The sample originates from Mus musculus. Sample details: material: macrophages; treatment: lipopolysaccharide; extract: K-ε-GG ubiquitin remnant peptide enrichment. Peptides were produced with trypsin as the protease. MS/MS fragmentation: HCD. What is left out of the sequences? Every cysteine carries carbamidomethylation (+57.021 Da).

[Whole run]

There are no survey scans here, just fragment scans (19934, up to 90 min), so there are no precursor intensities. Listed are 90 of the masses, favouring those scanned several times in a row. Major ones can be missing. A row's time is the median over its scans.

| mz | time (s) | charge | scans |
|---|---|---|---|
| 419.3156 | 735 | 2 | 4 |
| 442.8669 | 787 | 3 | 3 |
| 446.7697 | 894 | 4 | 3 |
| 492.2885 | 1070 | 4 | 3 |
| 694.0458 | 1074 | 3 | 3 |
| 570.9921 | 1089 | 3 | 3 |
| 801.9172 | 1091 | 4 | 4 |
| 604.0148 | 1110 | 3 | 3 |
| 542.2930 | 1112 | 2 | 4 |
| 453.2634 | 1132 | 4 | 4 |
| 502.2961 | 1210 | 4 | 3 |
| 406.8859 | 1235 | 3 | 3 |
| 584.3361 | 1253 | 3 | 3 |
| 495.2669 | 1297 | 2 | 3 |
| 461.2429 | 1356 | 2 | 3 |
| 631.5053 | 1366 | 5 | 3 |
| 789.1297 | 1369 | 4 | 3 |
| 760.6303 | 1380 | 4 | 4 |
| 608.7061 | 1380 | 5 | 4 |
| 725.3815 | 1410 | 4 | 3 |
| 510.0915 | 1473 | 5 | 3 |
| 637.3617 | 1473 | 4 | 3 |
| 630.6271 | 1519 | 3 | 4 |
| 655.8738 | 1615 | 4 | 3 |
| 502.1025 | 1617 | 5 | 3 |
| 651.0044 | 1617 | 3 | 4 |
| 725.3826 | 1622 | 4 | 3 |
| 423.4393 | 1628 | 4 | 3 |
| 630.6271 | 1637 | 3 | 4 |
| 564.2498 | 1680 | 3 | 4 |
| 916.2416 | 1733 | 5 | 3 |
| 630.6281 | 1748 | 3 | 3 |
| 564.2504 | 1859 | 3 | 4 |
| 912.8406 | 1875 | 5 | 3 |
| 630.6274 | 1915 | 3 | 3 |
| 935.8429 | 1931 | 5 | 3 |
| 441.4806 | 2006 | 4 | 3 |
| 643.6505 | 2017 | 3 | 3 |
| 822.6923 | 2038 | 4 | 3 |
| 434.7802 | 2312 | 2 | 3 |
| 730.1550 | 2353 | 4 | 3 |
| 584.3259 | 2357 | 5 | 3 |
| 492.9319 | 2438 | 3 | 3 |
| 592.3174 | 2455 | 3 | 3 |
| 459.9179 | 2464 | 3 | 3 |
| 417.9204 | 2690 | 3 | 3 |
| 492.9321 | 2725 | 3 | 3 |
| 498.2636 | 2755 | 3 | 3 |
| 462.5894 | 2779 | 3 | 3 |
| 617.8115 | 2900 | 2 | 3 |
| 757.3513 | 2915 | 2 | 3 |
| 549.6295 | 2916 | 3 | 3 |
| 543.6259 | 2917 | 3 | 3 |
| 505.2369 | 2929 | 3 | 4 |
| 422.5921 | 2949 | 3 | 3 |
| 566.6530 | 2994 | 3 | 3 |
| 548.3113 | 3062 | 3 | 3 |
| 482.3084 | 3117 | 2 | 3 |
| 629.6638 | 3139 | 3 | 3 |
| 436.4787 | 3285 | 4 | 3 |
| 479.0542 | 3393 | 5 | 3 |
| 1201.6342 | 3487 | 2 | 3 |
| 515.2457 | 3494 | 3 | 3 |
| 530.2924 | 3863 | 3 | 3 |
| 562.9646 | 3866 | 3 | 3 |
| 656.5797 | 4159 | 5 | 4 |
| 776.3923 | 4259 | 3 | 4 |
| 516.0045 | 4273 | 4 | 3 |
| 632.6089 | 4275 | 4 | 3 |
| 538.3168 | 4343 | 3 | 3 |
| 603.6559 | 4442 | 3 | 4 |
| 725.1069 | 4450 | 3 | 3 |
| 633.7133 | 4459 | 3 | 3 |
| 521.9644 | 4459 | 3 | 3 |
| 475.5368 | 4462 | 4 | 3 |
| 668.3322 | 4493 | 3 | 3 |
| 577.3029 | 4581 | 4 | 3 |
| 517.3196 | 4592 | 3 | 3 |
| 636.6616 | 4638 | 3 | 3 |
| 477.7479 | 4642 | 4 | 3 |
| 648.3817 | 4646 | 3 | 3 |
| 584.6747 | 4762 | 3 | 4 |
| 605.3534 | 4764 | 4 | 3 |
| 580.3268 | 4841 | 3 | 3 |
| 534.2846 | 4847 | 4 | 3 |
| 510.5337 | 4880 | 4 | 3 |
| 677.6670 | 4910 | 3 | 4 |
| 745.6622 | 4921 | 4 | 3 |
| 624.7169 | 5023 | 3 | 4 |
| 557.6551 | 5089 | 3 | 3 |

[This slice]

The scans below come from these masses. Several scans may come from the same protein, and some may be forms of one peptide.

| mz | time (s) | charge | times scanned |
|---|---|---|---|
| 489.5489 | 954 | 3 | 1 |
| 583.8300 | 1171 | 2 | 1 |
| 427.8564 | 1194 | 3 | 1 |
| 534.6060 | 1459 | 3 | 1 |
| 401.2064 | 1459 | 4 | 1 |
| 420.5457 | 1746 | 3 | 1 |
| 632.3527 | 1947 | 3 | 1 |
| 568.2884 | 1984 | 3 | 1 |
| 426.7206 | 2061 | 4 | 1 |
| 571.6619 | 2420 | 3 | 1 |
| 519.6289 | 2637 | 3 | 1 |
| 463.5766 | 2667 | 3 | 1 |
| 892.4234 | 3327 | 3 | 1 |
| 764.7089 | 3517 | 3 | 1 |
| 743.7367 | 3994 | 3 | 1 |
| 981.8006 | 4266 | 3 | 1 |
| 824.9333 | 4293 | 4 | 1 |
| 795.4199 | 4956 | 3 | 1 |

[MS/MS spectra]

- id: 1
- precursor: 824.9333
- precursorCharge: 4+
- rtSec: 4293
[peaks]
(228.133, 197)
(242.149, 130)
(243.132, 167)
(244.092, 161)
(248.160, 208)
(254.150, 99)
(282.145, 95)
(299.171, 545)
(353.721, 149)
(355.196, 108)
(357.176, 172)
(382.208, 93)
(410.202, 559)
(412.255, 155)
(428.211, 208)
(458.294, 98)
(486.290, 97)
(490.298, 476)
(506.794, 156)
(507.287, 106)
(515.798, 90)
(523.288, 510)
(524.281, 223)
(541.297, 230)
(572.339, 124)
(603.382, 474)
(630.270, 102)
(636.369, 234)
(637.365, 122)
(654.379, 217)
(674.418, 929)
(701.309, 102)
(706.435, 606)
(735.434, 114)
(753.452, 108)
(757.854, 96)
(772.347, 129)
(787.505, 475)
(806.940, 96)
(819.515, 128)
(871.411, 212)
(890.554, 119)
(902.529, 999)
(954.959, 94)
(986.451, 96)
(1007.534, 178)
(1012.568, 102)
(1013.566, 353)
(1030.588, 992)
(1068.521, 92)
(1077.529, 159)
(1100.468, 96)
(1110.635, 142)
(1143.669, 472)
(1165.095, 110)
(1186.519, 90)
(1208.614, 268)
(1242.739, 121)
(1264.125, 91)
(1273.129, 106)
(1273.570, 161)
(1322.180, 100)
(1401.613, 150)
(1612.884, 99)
Suggested sequence: EIGQLIVQSAEDPEKSDSQVIQDIALK(+114.04)TK
Confidence: 99%
Source protein: DENN domain-containing protein 10 (Dennd10, Q9D8N2)
Explained peaks:
902.529 → y7+
1030.588 → y8+
674.418 → y5+
410.202 → b4-H2O+
299.171 → int(IGQ)
523.288 → b5-H2O+
490.298 → y3+
787.505 → y6+
603.382 → y4+
1143.669 → y9+
1013.566 → y8-NH3+
1208.614 → y21++
636.369 → b6-H2O+
541.297 → b5+
654.379 → b6+
248.160 → y2+
428.211 → b4+
228.133 → int(VQ)
1007.534 → y17++
357.176 → int(IQD)
243.132 → b2+
244.092 → int(QD)
1077.529 → b20++
506.794 → y8-H2O++
412.255 → int(IGQL)
242.149 → int(QL)
572.339 → y9++
1242.739 → y10+
735.434 → b7-H2O+
1165.095 → y20++
753.452 → b7+
355.196 → int(PEK)
507.287 → y8-NH3++
1012.568 → y8-H2O+
1322.180 → y23++
282.145 → b3-H2O+
954.959 → b18-H2O++
1068.521 → b20-H2O++
1264.125 → y22-NH3++
515.798 → y8++

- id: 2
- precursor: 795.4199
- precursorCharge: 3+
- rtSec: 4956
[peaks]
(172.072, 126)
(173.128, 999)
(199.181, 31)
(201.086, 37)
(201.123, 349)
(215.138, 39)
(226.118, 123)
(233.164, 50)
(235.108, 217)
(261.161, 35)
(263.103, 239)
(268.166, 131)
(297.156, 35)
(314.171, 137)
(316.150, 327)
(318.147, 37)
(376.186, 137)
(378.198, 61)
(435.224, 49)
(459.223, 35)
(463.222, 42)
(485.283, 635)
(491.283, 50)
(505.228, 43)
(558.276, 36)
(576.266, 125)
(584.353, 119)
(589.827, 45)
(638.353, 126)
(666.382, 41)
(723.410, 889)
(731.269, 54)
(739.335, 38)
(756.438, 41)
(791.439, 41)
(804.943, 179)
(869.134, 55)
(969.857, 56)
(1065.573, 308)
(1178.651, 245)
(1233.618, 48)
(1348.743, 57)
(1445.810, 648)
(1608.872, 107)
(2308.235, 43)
Suggested sequence: TVDFLEAYPGILGQK(+114.04)FLGSSK
Confidence: 99%
Source protein: Peroxisomal acyl-coenzyme A oxidase 3 (Acox3, Q9EPL9)
Explained peaks:
173.128 → a2+
723.410 → y13++
1445.810 → y13+
201.123 → b2+
316.150 → b3+
1065.573 → y9+
1178.651 → y10+
263.103 → int(DF)
235.108 → int(AY)
804.943 → y14++
376.186 → int(DFL)
314.171 → int(LEA)
268.166 → int(PGI)
638.353 → y6+
1608.872 → y14+
378.198 → y4+
1348.743 → y12+
233.164 → int(FL-CO)
491.283 → y5+
435.224 → a4+
589.827 → y10++
505.228 → int(DFLE)
463.222 → b4+
318.147 → int(YPG)
201.086 → int(EA)
261.161 → int(FL)

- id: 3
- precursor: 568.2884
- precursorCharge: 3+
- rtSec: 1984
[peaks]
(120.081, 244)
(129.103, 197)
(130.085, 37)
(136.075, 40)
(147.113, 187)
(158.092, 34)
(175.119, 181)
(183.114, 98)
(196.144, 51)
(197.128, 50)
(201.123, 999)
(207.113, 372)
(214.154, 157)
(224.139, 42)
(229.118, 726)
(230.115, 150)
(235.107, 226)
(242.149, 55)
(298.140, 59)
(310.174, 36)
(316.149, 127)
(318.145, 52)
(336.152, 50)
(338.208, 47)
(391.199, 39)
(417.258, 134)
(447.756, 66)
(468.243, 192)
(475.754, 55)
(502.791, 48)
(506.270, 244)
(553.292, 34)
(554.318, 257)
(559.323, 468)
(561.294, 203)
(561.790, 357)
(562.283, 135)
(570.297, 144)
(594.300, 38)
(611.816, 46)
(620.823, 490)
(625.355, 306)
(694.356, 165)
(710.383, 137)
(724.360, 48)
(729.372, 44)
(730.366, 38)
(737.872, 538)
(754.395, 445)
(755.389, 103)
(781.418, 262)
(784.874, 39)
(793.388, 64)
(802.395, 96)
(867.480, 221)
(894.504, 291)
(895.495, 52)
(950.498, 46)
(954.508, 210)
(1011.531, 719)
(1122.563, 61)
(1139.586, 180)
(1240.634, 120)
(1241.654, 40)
Suggested sequence: VESFTQGSIEAHK(+114.04)R
Confidence: 99%
Source protein: Dipeptidyl peptidase 3 (Dpp3, Q99KK7)
Explained peaks:
201.123 → a2+
229.118 → b2+
1011.531 → y8+
737.872 → y12++
620.823 → y10++
754.395 → y5+
207.113 → int(SF-CO)
561.790 → y9-NH3++
625.355 → y4+
554.318 → y3+
506.270 → y8++
120.081 → imm(F)
235.107 → int(SF)
867.480 → y6+
954.508 → y7+
561.294 → y9-H2O++
175.119 → y1+
1139.586 → y9+
694.356 → y11++
230.115 → int(TQ)
570.297 → y9++
562.283 → precursor-H2O+++
417.258 → y2+
316.149 → b3+
1240.634 → y10+
802.395 → y13++
793.388 → y13-H2O++
1122.563 → y9-NH3+
298.140 → b3-H2O+
318.145 → int(SFT-H2O)
336.152 → int(SFT)
611.816 → y10-H2O++
158.092 → y1-NH3+

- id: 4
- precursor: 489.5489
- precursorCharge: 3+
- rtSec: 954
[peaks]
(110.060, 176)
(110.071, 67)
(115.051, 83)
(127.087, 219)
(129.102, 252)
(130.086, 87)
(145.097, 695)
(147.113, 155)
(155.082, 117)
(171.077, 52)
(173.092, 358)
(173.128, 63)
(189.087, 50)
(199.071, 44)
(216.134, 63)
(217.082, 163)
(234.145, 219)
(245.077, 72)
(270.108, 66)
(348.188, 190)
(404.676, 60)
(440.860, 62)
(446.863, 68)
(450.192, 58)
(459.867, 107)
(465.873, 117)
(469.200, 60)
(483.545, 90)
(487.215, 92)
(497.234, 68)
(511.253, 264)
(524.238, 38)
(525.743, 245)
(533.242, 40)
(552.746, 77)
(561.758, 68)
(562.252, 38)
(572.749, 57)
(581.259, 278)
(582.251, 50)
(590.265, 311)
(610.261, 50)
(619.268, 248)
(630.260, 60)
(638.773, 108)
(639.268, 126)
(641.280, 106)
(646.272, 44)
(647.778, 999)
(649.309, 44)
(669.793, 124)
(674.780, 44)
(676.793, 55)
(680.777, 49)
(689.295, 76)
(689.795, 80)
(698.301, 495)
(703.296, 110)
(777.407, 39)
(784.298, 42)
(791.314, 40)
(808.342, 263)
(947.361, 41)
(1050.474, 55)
Suggested sequence: ATDEK(+114.04)CHYNSK
Confidence: 99%
Source protein: Cathepsin S (Ctss, O70370)
Explained peaks:
647.778 → y9++
145.097 → a2+
698.301 → y10++
173.092 → b2+
590.265 → y8++
581.259 → y8-H2O++
511.253 → y4+
808.342 → y6+
129.102 → y1-H2O+
525.743 → y7++
234.145 → y2+
348.188 → y3+
217.082 → int(TD)
147.113 → y1+
639.268 → y9-NH3++
155.082 → b2-H2O+
465.873 → y10+++
703.296 → int(K(+114.04)CHY)
638.773 → y9-H2O++
487.215 → int(DEK(+114.04))
483.545 → precursor-H2O+++
130.086 → y1-NH3+
689.795 → y10-NH3++
689.295 → y10-H2O++
245.077 → int(DE)
110.071 → imm(H)
270.108 → b3-H2O+
216.134 → y2-H2O+
404.676 → y6++
1050.474 → y7+
189.087 → int(TD-CO)
199.071 → int(TD-H2O)
791.314 → y6-NH3+

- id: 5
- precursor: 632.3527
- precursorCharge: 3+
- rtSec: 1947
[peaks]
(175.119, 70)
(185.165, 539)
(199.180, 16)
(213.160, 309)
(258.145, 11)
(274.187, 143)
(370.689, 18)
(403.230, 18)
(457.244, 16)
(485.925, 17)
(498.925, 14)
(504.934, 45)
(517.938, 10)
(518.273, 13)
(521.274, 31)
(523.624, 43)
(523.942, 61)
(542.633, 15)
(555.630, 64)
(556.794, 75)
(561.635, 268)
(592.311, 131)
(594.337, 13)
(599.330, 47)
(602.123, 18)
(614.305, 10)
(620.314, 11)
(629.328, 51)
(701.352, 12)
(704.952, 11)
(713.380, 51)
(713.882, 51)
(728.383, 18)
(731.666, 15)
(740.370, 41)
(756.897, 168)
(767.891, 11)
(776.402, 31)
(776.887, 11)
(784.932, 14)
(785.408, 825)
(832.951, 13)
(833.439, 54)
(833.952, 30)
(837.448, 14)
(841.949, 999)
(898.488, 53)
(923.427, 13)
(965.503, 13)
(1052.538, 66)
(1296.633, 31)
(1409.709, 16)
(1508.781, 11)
Suggested sequence: VILGSK(+114.04)AAQQRPEEVR
Confidence: 99%
Source protein: Dipeptidyl peptidase 3 (Dpp3, Q99KK7)
Explained peaks:
841.949 → y14++
785.408 → y13++
185.165 → a2+
213.160 → b2+
561.635 → y14+++
756.897 → y12++
274.187 → y2+
592.311 → y10++
556.794 → y9++
175.119 → y1+
523.942 → y13+++
833.439 → y14-NH3++
898.488 → y15++
629.328 → y5+
713.882 → y11++ 13C
713.380 → y11++
599.330 → y15+++
521.274 → y8++
776.402 → y13-H2O++
403.230 → y3+
457.244 → y7++
832.951 → y14-H2O++
776.887 → y13-NH3++
258.145 → int(LGS)

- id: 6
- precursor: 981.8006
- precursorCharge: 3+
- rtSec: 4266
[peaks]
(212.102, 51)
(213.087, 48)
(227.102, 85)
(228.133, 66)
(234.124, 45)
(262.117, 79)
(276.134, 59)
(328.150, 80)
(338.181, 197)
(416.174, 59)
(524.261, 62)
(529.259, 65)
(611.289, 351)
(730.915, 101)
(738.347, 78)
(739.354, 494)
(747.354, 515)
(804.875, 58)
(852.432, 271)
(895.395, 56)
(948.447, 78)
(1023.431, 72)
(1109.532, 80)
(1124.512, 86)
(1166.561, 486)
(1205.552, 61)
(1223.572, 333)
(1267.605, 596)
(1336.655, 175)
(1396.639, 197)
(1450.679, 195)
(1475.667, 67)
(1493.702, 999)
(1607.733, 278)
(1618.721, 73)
Suggested sequence: GAFNFDK(+114.04)ETVINPETGEQIQSWYR
Confidence: 99%
Source protein: Dipeptidyl peptidase 3 (Dpp3, Q99KK7)
Explained peaks:
1493.702 → y12+
1267.605 → y10+
747.354 → y12++
739.354 → y5+
1166.561 → y9+
611.289 → y4+
1223.572 → b10+
1607.733 → y13+
852.432 → y6+
338.181 → y2+
1396.639 → y11+
1450.679 → b12+
1336.655 → b11+
1124.512 → b9+
227.102 → int(PE)
328.150 → int(PET)
1109.532 → y8+
262.117 → int(FN)
738.347 → y12-H2O++
1475.667 → y12-H2O+
228.133 → int(IN)
524.261 → y3+
1205.552 → b10-H2O+
276.134 → b3+
416.174 → int(TGEQ)
212.102 → int(NP)
234.124 → int(FN-CO)

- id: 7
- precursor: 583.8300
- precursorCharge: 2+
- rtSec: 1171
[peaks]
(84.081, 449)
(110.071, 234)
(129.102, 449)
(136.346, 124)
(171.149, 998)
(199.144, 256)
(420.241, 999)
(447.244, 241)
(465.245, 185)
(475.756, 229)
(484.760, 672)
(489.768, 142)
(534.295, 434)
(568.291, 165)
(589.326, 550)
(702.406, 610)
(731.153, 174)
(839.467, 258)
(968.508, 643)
Suggested sequence: VVEHLEK(+114.04)AK
Confidence: 85%
Not ruled out: VVEHLEKAK(+114.04) [15%]
Too few site-determining ions to place the modification firmly.
Source protein: Dipeptidyl peptidase 3 (Dpp3, Q99KK7)
Explained peaks for the leading candidate:
420.241 → y6++
171.149 → a2+
484.760 → y7++
968.508 → y7+
702.406 → y5+
589.326 → y4+
84.081 → imm(K-NH3)
129.102 → y1-H2O+
534.295 → y8++
839.467 → y6+
199.144 → b2+
110.071 → imm(H)
475.756 → y7-H2O++
465.245 → b4+

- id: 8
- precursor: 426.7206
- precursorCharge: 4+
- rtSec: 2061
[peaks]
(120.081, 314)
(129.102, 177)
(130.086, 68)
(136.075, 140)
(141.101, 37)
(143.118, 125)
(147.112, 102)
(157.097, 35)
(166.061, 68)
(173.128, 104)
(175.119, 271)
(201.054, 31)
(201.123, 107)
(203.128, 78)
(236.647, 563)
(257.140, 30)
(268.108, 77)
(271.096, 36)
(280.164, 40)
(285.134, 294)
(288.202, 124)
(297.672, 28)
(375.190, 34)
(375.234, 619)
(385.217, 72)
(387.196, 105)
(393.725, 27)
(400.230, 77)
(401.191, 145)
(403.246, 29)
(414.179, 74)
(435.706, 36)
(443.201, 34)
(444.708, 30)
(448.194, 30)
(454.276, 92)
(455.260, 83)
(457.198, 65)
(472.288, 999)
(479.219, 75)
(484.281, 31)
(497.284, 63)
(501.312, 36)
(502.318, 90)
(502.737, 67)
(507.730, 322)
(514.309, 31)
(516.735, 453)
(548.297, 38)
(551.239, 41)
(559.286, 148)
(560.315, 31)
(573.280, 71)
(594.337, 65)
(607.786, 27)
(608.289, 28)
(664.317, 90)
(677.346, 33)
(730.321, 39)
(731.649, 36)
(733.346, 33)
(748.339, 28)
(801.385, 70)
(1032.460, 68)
Suggested sequence: FHEHIHSSGLSPSLR
Confidence: 99%
Source protein: Peroxisomal acyl-coenzyme A oxidase 3 (Acox3, Q9EPL9)
Explained peaks:
472.288 → y4+
375.234 → y3+
236.647 → y4++
516.735 → b9++
507.730 → b9-H2O++
120.081 → imm(F)
285.134 → b2+
175.119 → y1+
401.191 → b6++
288.202 → y2+
201.123 → int(LS)
173.128 → int(LS-CO)
454.276 → y4-H2O+
664.317 → b5+
455.260 → y4-NH3+
479.219 → b8-H2O++
414.179 → b3+
385.217 → y11+++
573.280 → b10++
801.385 → b6+
1032.460 → b9+
551.239 → b4+
280.164 → y5++
435.706 → b7-H2O++
257.140 → a2+
444.708 → b7++
608.289 → b11-H2O++ 13C
607.786 → b11-H2O++

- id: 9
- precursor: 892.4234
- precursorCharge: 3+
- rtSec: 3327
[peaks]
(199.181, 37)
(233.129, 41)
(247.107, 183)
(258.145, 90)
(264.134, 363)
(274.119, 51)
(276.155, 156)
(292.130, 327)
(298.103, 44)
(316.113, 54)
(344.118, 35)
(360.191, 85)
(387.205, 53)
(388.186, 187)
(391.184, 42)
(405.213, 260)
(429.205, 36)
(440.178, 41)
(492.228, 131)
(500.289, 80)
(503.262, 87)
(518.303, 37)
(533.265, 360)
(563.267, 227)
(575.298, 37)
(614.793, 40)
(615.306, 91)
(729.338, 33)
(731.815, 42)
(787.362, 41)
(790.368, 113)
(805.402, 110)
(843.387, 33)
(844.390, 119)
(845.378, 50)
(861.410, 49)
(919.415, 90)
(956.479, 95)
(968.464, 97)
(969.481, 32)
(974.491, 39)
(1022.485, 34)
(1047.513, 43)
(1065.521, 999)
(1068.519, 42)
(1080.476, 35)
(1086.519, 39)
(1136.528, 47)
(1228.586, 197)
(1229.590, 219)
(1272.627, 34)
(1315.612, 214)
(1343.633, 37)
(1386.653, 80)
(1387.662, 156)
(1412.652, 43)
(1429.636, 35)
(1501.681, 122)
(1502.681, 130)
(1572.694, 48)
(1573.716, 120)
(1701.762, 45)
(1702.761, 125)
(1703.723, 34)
Suggested sequence: QYIIDNGGIEADASYPYK(+114.04)ATDEK
Confidence: 99%
Source protein: Cathepsin S (Ctss, O70370)
Explained peaks:
1065.521 → y8+
264.134 → a2+
533.265 → y8++
292.130 → b2+
405.213 → b3+
563.267 → y5+
1229.590 → y9+ 13C
1315.612 → y10+
1228.586 → y9+
388.186 → b3-NH3+
276.155 → y2+
492.228 → y4+
1502.681 → y12+ 13C
1501.681 → y12+
844.390 → b8-NH3+
790.368 → int(PYK(+114.04)ATD)
805.402 → y6+
968.464 → y7+
956.479 → b9-H2O+
615.306 → b5-H2O+
258.145 → y2-H2O+
503.262 → int(PYK(+114.04))
1386.653 → y11+
500.289 → b4-H2O+
316.113 → int(EAD)
387.205 → b3-H2O+
274.119 → b2-H2O+
861.410 → b8+
1701.762 → y14+
298.103 → int(EAD-H2O)
1047.513 → y8-H2O+
391.184 → y3+
787.362 → b7-NH3+
614.793 → y9++
974.491 → b9+
1086.519 → b10-NH3+
518.303 → b4+
344.118 → int(DNGG)

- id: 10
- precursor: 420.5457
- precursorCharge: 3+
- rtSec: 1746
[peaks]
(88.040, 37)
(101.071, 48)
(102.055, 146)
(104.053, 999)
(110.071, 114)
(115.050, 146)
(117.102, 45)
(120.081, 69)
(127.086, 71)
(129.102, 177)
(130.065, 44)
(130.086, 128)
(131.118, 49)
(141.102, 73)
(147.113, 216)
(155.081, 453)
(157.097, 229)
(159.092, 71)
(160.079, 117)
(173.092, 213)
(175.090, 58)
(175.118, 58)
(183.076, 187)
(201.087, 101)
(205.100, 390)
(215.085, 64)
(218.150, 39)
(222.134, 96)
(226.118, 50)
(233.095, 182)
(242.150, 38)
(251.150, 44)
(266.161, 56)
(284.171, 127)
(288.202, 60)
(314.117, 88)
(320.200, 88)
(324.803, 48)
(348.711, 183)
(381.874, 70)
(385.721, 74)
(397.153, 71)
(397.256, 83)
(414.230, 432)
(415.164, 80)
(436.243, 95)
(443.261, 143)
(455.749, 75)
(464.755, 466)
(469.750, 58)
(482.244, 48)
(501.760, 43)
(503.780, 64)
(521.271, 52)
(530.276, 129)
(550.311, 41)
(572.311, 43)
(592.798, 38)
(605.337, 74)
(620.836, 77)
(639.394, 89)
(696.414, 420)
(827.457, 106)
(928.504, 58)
Suggested sequence: EAMTMGK(+114.04)LHK
Confidence: 99%
Source protein: DENN domain-containing protein 10 (Dennd10, Q9D8N2)
Explained peaks:
104.053 → imm(M)
464.755 → y7++
414.230 → y6++
696.414 → y5+
205.100 → int(MT-CO)
147.113 → y1+
173.092 → a2+
183.076 → b2-H2O+
348.711 → y5++
233.095 → int(MT)
129.102 → y1-H2O+
102.055 → a1+
530.276 → y8++
130.086 → y1-NH3+
284.171 → y2+
110.071 → imm(H)
827.457 → y6+
201.087 → b2+
639.394 → y4+
320.200 → y4++
314.117 → b3-H2O+
397.256 → y3+
415.164 → b4-H2O+
455.749 → y7-H2O++
215.085 → int(MT-H2O)
928.504 → y7+
266.161 → y2-H2O+
521.271 → y8-H2O++
251.150 → int(LH)
550.311 → int(GK(+114.04)LH)

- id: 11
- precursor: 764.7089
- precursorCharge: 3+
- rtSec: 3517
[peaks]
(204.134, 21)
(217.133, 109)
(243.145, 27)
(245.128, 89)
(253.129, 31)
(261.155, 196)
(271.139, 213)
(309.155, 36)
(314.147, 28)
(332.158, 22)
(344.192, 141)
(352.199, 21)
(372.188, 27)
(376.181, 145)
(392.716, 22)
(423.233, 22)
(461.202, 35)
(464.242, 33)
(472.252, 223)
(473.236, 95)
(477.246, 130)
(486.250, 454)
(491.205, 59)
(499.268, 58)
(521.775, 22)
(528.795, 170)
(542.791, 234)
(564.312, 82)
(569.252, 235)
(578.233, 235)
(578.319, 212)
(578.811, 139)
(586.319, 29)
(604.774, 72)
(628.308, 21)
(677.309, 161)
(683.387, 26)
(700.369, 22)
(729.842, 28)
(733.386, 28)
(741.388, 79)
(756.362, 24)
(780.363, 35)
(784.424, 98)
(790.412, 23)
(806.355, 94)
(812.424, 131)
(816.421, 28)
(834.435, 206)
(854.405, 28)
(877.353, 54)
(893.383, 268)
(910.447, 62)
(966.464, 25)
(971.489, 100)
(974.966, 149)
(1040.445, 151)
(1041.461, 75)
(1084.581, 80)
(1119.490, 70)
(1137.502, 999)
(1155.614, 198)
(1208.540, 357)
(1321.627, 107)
Suggested sequence: TK(+114.04)EIFTHLAPFSEVSDDGGK
Confidence: 99%
Source protein: DENN domain-containing protein 10 (Dennd10, Q9D8N2)
Explained peaks:
1137.502 → y11+
486.250 → b7++
1208.540 → y12+
893.383 → y9+
569.252 → y11++
578.233 → y6+
542.791 → b8++
578.319 → b9++
834.435 → b6+
1155.614 → b9+
261.155 → y3+
677.309 → y7+
1040.445 → y10+
974.966 → y18++
376.181 → y4+
344.192 → b2+
477.246 → b7-H2O++
217.133 → int(PF-CO)
1321.627 → y13+
971.489 → b7+
473.236 → b3+
806.355 → y8+
245.128 → int(PF)
1084.581 → b8+
604.774 → y12++
1119.490 → y11-H2O+
910.447 → y17++
491.205 → y5+
499.268 → int(IFTH)
780.363 → y15++
461.202 → int(PFSE)
586.319 → b4+
314.147 → int(PFS-H2O)
733.386 → b5+
729.842 → y14++
816.421 → b6-H2O+
243.145 → y3-H2O+
372.188 → int(K(+114.04)E)
966.464 → y18-NH3++
423.233 → int(THLA)
700.369 → b11++
332.158 → int(PFS)
352.199 → int(THL)
204.134 → y2+

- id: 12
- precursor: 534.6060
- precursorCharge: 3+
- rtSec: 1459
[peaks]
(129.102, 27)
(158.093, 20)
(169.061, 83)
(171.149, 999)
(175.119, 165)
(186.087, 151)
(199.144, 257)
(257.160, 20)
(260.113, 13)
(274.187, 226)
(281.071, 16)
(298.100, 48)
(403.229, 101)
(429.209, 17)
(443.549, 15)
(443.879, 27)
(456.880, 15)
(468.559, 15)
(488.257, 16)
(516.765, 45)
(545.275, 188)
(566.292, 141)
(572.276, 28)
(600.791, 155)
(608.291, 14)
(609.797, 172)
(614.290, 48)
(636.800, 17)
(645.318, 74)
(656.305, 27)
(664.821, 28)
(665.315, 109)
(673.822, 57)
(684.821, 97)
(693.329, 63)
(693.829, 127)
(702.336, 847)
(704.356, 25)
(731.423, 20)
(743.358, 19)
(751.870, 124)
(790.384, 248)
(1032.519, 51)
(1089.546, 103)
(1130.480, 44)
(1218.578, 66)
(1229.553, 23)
Suggested sequence: VVGQEGK(+114.04)SHYEVR
Confidence: 99%
Source protein: Dipeptidyl peptidase 3 (Dpp3, Q99KK7)
Explained peaks:
171.149 → a2+
702.336 → y11++
199.144 → b2+
790.384 → y6+
274.187 → y2+
545.275 → y8++
609.797 → y9++
175.119 → y1+
600.791 → y9-H2O++
186.087 → int(GQ)
566.292 → y4+
693.829 → y11-NH3++
751.870 → y12++
665.315 → y10-NH3++
1089.546 → y8+
403.229 → y3+
1218.578 → y9+
693.329 → y11-H2O++
673.822 → y10++
1032.519 → y7+
516.765 → y7++
664.821 → b11++
656.305 → b11-NH3++
257.160 → y2-NH3+
158.093 → y1-NH3+
743.358 → y12-NH3++
429.209 → int(EGK(+114.04))
468.559 → y11+++

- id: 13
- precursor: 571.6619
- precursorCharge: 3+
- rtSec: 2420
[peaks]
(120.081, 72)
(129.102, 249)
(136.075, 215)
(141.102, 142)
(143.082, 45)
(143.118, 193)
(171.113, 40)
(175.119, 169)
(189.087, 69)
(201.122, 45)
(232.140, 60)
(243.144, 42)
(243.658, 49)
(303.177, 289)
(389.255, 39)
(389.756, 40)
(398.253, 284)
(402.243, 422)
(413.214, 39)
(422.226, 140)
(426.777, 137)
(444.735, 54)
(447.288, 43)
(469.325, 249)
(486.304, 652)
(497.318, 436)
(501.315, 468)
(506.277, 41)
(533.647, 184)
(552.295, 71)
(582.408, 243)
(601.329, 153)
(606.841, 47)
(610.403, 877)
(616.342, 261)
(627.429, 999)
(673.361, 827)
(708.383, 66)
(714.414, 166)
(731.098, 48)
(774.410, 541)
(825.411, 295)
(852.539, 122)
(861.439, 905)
Suggested sequence: RLQVLK(+114.04)STGDVVAGR
Confidence: 99%
Source protein: Dipeptidyl peptidase 3 (Dpp3, Q99KK7)
Explained peaks:
861.439 → y9+
610.403 → b5+
673.361 → y7+
774.410 → y8+
501.315 → y5+
497.318 → b4+
402.243 → y4+
303.177 → y3+
398.253 → b3+
616.342 → y6+
469.325 → a4+
582.408 → a5+
143.118 → int(VA-CO)
175.119 → y1+
426.777 → b6++
852.539 → b6+
552.295 → y10++
189.087 → int(ST)
232.140 → y2+
606.841 → b10++
171.113 → int(VA)

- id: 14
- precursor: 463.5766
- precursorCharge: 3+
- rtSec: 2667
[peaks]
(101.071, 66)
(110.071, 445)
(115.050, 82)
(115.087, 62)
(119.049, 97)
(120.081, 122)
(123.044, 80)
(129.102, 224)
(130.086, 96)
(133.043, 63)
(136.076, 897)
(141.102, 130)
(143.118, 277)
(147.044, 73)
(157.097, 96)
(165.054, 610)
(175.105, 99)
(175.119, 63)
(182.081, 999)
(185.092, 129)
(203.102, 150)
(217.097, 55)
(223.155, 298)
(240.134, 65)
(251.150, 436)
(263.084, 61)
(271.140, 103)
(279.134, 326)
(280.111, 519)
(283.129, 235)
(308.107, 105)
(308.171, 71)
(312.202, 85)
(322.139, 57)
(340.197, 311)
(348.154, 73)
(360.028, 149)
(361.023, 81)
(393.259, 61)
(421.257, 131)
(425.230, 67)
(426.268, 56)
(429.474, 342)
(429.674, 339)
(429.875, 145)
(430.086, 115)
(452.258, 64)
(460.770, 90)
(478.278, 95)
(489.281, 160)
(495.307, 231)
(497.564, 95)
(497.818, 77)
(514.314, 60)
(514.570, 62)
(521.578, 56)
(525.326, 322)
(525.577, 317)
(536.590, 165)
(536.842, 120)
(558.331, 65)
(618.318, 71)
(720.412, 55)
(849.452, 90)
Suggested sequence: HLGLGK(+114.04)EGVTTY
Confidence: 99%
Source protein: Dipeptidyl peptidase 3 (Dpp3, Q99KK7)
Explained peaks:
182.081 → y1+
136.076 → imm(Y)
110.071 → imm(H)
251.150 → b2+
223.155 → a2+
283.129 → y2+
421.257 → b4+
478.278 → b5+
849.452 → b7+
308.171 → b3+
425.230 → b7++
393.259 → a4+
720.412 → b6+

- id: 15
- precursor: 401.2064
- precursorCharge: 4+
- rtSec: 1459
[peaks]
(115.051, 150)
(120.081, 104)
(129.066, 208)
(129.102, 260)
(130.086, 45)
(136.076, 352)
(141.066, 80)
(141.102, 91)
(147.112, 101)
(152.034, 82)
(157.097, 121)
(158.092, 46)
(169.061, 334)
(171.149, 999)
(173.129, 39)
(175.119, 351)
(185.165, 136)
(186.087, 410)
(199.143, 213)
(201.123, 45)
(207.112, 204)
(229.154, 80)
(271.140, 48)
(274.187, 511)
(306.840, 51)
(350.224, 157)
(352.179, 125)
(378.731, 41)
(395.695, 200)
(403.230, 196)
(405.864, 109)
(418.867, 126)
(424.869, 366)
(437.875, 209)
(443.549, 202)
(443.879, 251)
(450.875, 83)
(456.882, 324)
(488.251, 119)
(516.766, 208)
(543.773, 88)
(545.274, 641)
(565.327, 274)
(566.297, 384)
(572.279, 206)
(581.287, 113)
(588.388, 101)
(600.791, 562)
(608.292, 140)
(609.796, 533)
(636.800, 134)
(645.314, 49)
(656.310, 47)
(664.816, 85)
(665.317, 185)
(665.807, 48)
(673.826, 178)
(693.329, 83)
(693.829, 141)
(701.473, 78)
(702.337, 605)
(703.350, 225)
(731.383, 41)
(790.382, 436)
The same neutral mass as scan 12, in a different charge state and at about the same time. The peaks in common include scan 12's y3+, y4+, y6+, y7++, y8++, y9++, y10++ and y11++.
Suggested sequence: VVGQEGK(+114.04)SHYEVR
Confidence: 99%
Source protein: Dipeptidyl peptidase 3 (Dpp3, Q99KK7)
Explained peaks:
171.149 → a2+
545.274 → y8++
702.337 → y11++
600.791 → y9-H2O++
609.796 → y9++
274.187 → y2+
790.382 → y6+
186.087 → int(GQ)
566.297 → y4+
136.076 → imm(Y)
175.119 → y1+
129.102 → int(VG-CO)
703.350 → y5+
199.143 → b2+
516.766 → y7++
443.549 → b11+++
395.695 → y6++
403.230 → y3+
665.317 → y10-NH3++
673.826 → y10++
693.829 → y11-NH3++
352.179 → y5++
157.097 → int(VG)
664.816 → b11++
693.329 → y11-H2O++
656.310 → b11-NH3++
158.092 → y1-NH3+

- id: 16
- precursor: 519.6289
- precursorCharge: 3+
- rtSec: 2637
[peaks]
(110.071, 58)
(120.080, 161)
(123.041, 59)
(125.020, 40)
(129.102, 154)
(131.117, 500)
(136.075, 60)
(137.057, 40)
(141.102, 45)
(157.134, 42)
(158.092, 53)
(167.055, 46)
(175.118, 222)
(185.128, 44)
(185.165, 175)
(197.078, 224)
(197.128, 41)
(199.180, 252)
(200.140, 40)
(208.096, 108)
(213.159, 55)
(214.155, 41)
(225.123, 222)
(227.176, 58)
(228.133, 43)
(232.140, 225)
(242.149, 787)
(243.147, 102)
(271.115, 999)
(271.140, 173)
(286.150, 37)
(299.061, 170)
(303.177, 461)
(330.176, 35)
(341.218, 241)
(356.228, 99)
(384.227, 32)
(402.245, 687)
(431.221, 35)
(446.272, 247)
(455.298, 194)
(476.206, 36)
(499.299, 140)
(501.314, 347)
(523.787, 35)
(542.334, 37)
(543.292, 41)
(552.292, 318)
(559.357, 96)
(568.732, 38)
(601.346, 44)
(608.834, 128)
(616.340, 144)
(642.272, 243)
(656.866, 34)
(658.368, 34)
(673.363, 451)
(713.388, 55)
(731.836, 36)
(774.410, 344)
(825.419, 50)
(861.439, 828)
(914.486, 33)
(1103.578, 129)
Compared with scan 13, the neutral mass is about 156.10 Da lighter. Recurring here: scan 13's y3+, y4+, y5+, y6+, y7+, y8+, y9+ and y10++. Moved by the same mass: scan 13's b3+ to 242.149 (b2+ here), b4+ to 341.218 (b3+ here).
Suggested sequence: LQVLK(+114.04)STGDVVAGR
Confidence: 99%
Source protein: Dipeptidyl peptidase 3 (Dpp3, Q99KK7)
Explained peaks:
861.439 → y9+
242.149 → b2+
402.245 → y4+
303.177 → y3+
673.363 → y7+
501.314 → y5+
774.410 → y8+
552.292 → y10++
341.218 → b3+
232.140 → y2+
175.118 → y1+
225.123 → b2-NH3+
455.298 → int(VLK(+114.04))
185.165 → int(VL-CO)
616.340 → y6+
1103.578 → y10+
608.834 → y11++
356.228 → int(LK(+114.04))
713.388 → y13-H2O++
213.159 → int(VL)
158.092 → y1-NH3+
228.133 → int(QV)
214.155 → a2+
543.292 → y10-H2O++
200.140 → int(QV-CO)
286.150 → y3-NH3+
431.221 → y9++
330.176 → int(K(+114.04)S)
658.368 → y12++

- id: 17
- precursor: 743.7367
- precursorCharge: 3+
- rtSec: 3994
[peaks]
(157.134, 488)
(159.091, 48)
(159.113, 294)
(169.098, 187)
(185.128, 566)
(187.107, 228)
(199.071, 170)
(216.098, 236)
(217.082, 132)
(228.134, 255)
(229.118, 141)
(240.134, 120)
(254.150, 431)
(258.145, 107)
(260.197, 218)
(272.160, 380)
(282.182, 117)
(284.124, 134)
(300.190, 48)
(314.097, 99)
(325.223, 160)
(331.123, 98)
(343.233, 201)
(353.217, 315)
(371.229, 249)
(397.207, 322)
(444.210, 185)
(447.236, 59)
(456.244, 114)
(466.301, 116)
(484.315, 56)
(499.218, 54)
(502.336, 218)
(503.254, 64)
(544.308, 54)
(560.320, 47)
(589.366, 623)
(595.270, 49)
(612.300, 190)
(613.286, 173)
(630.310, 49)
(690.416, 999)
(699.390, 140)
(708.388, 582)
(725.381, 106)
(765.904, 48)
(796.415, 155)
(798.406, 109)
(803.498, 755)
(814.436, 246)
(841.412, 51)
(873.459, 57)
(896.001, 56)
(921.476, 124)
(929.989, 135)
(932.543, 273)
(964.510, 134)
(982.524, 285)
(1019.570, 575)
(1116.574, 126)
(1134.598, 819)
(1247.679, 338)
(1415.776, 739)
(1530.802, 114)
Suggested sequence: LASVLNTDPALDSELTSK(+114.04)LK
Confidence: 99%
Source protein: Dipeptidyl peptidase 3 (Dpp3, Q99KK7)
Explained peaks:
690.416 → y5+
1134.598 → y9+
803.498 → y6+
1415.776 → y12+
589.366 → y4+
708.388 → y12++
1019.570 → y8+
185.128 → b2+
157.134 → a2+
254.150 → b3-H2O+
272.160 → b3+
1247.679 → y10+
397.207 → int(DPAL)
353.217 → b4-H2O+
159.113 → int(SV-CO)
982.524 → b10+
932.543 → y7+
228.134 → int(LN)
371.229 → b4+
814.436 → b8+
216.098 → int(NT)
187.107 → int(SV)
260.197 → y2+
502.336 → y3+
343.233 → a4+
169.098 → int(PA)
444.210 → int(LNTD)
613.286 → int(PALDSE)
199.071 → int(TD-H2O)
796.415 → b8-H2O+
229.118 → int(LD)
929.989 → y16++
964.510 → b10-H2O+
284.124 → int(DPA)
217.082 → int(TD)
1116.574 → y9-H2O+
921.476 → y16-NH3++
240.134 → int(ASV-H2O)
282.182 → int(PAL)
466.301 → b5-H2O+
1530.802 → y13+
258.145 → int(ASV)
331.123 → int(NTD)
873.459 → y15++
484.315 → b5+
544.308 → int(LTSK(+114.04))
765.904 → y13++
300.190 → int(SVL)

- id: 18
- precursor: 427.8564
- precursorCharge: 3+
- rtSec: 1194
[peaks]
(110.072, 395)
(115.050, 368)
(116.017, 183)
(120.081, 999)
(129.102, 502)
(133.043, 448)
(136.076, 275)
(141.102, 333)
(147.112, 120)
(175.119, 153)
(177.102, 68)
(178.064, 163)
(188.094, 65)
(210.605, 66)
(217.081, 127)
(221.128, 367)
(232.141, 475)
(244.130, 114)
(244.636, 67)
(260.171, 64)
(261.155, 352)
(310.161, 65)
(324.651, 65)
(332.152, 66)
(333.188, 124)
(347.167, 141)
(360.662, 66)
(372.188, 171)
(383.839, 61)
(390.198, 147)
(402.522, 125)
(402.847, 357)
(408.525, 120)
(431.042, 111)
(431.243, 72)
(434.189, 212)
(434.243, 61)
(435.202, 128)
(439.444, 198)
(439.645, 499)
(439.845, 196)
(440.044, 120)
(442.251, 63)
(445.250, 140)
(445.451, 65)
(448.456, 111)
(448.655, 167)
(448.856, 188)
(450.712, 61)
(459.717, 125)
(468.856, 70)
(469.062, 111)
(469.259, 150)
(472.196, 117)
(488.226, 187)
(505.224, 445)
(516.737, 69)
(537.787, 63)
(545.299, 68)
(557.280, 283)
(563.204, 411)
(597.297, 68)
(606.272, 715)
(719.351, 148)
Suggested sequence: K(+114.04)CCLTDENK
Confidence: 99%
Source protein: DENN domain-containing protein 10 (Dennd10, Q9D8N2)
Explained peaks:
606.272 → y5+
129.102 → y1-H2O+
133.043 → imm(C(cam))
505.224 → y4+
563.204 → b3+
261.155 → y2+
372.188 → y3-H2O+
719.351 → y6+
390.198 → y3+
147.112 → y1+
244.130 → y2-NH3+

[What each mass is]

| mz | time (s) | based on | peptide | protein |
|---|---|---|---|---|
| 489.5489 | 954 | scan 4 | ATDEK(+114.04)CHYNSK | Ctss |
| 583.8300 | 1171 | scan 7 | VVEHLEK(+114.04)AK (site uncertain) | Dpp3 |
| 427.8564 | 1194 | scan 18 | K(+114.04)CCLTDENK | Dennd10 |
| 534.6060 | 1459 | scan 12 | VVGQEGK(+114.04)SHYEVR | Dpp3 |
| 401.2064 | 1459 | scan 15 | VVGQEGK(+114.04)SHYEVR | Dpp3 |
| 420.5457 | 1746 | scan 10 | EAMTMGK(+114.04)LHK | Dennd10 |
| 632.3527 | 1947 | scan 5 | VILGSK(+114.04)AAQQRPEEVR | Dpp3 |
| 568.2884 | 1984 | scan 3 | VESFTQGSIEAHK(+114.04)R | Dpp3 |
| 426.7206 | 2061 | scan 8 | FHEHIHSSGLSPSLR | Acox3 |
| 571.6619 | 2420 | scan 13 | RLQVLK(+114.04)STGDVVAGR | Dpp3 |
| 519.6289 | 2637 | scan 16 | LQVLK(+114.04)STGDVVAGR | Dpp3 |
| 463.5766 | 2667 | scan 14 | HLGLGK(+114.04)EGVTTY | Dpp3 |
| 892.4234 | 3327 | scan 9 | QYIIDNGGIEADASYPYK(+114.04)ATDEK | Ctss |
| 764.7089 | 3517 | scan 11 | TK(+114.04)EIFTHLAPFSEVSDDGGK | Dennd10 |
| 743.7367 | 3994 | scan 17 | LASVLNTDPALDSELTSK(+114.04)LK | Dpp3 |
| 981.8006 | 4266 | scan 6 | GAFNFDK(+114.04)ETVINPETGEQIQSWYR | Dpp3 |
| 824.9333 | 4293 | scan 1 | EIGQLIVQSAEDPEKSDSQVIQDIALK(+114.04)TK | Dennd10 |
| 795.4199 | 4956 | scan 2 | TVDFLEAYPGILGQK(+114.04)FLGSSK | Acox3 |

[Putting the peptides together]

- Scans 1, 10, 11 and 18: 4 peptides of DENN domain-containing protein 10 (Dennd10, Q9D8N2). These scans cover residues 46-54 and 268-324 of its 357 residues.
- Scans 2 and 8: 2 peptides of Peroxisomal acyl-coenzyme A oxidase 3 (Acox3, Q9EPL9). These scans cover residues 485-505 and 571-585 of its 700 residues.
- Scans 3, 5, 6, 7, 12, 13, 14, 15, 16 and 17: 9 peptides of Dipeptidyl peptidase 3 (Dpp3, Q99KK7). These scans cover residues 126-141, 160-171, 203-235, 258-266, 282-295, 467-490 and 624-638 of its 738 residues.
- Scans 4 and 9: 2 peptides of Cathepsin S (Ctss, O70370). These scans cover residues 199-227 of its 340 residues.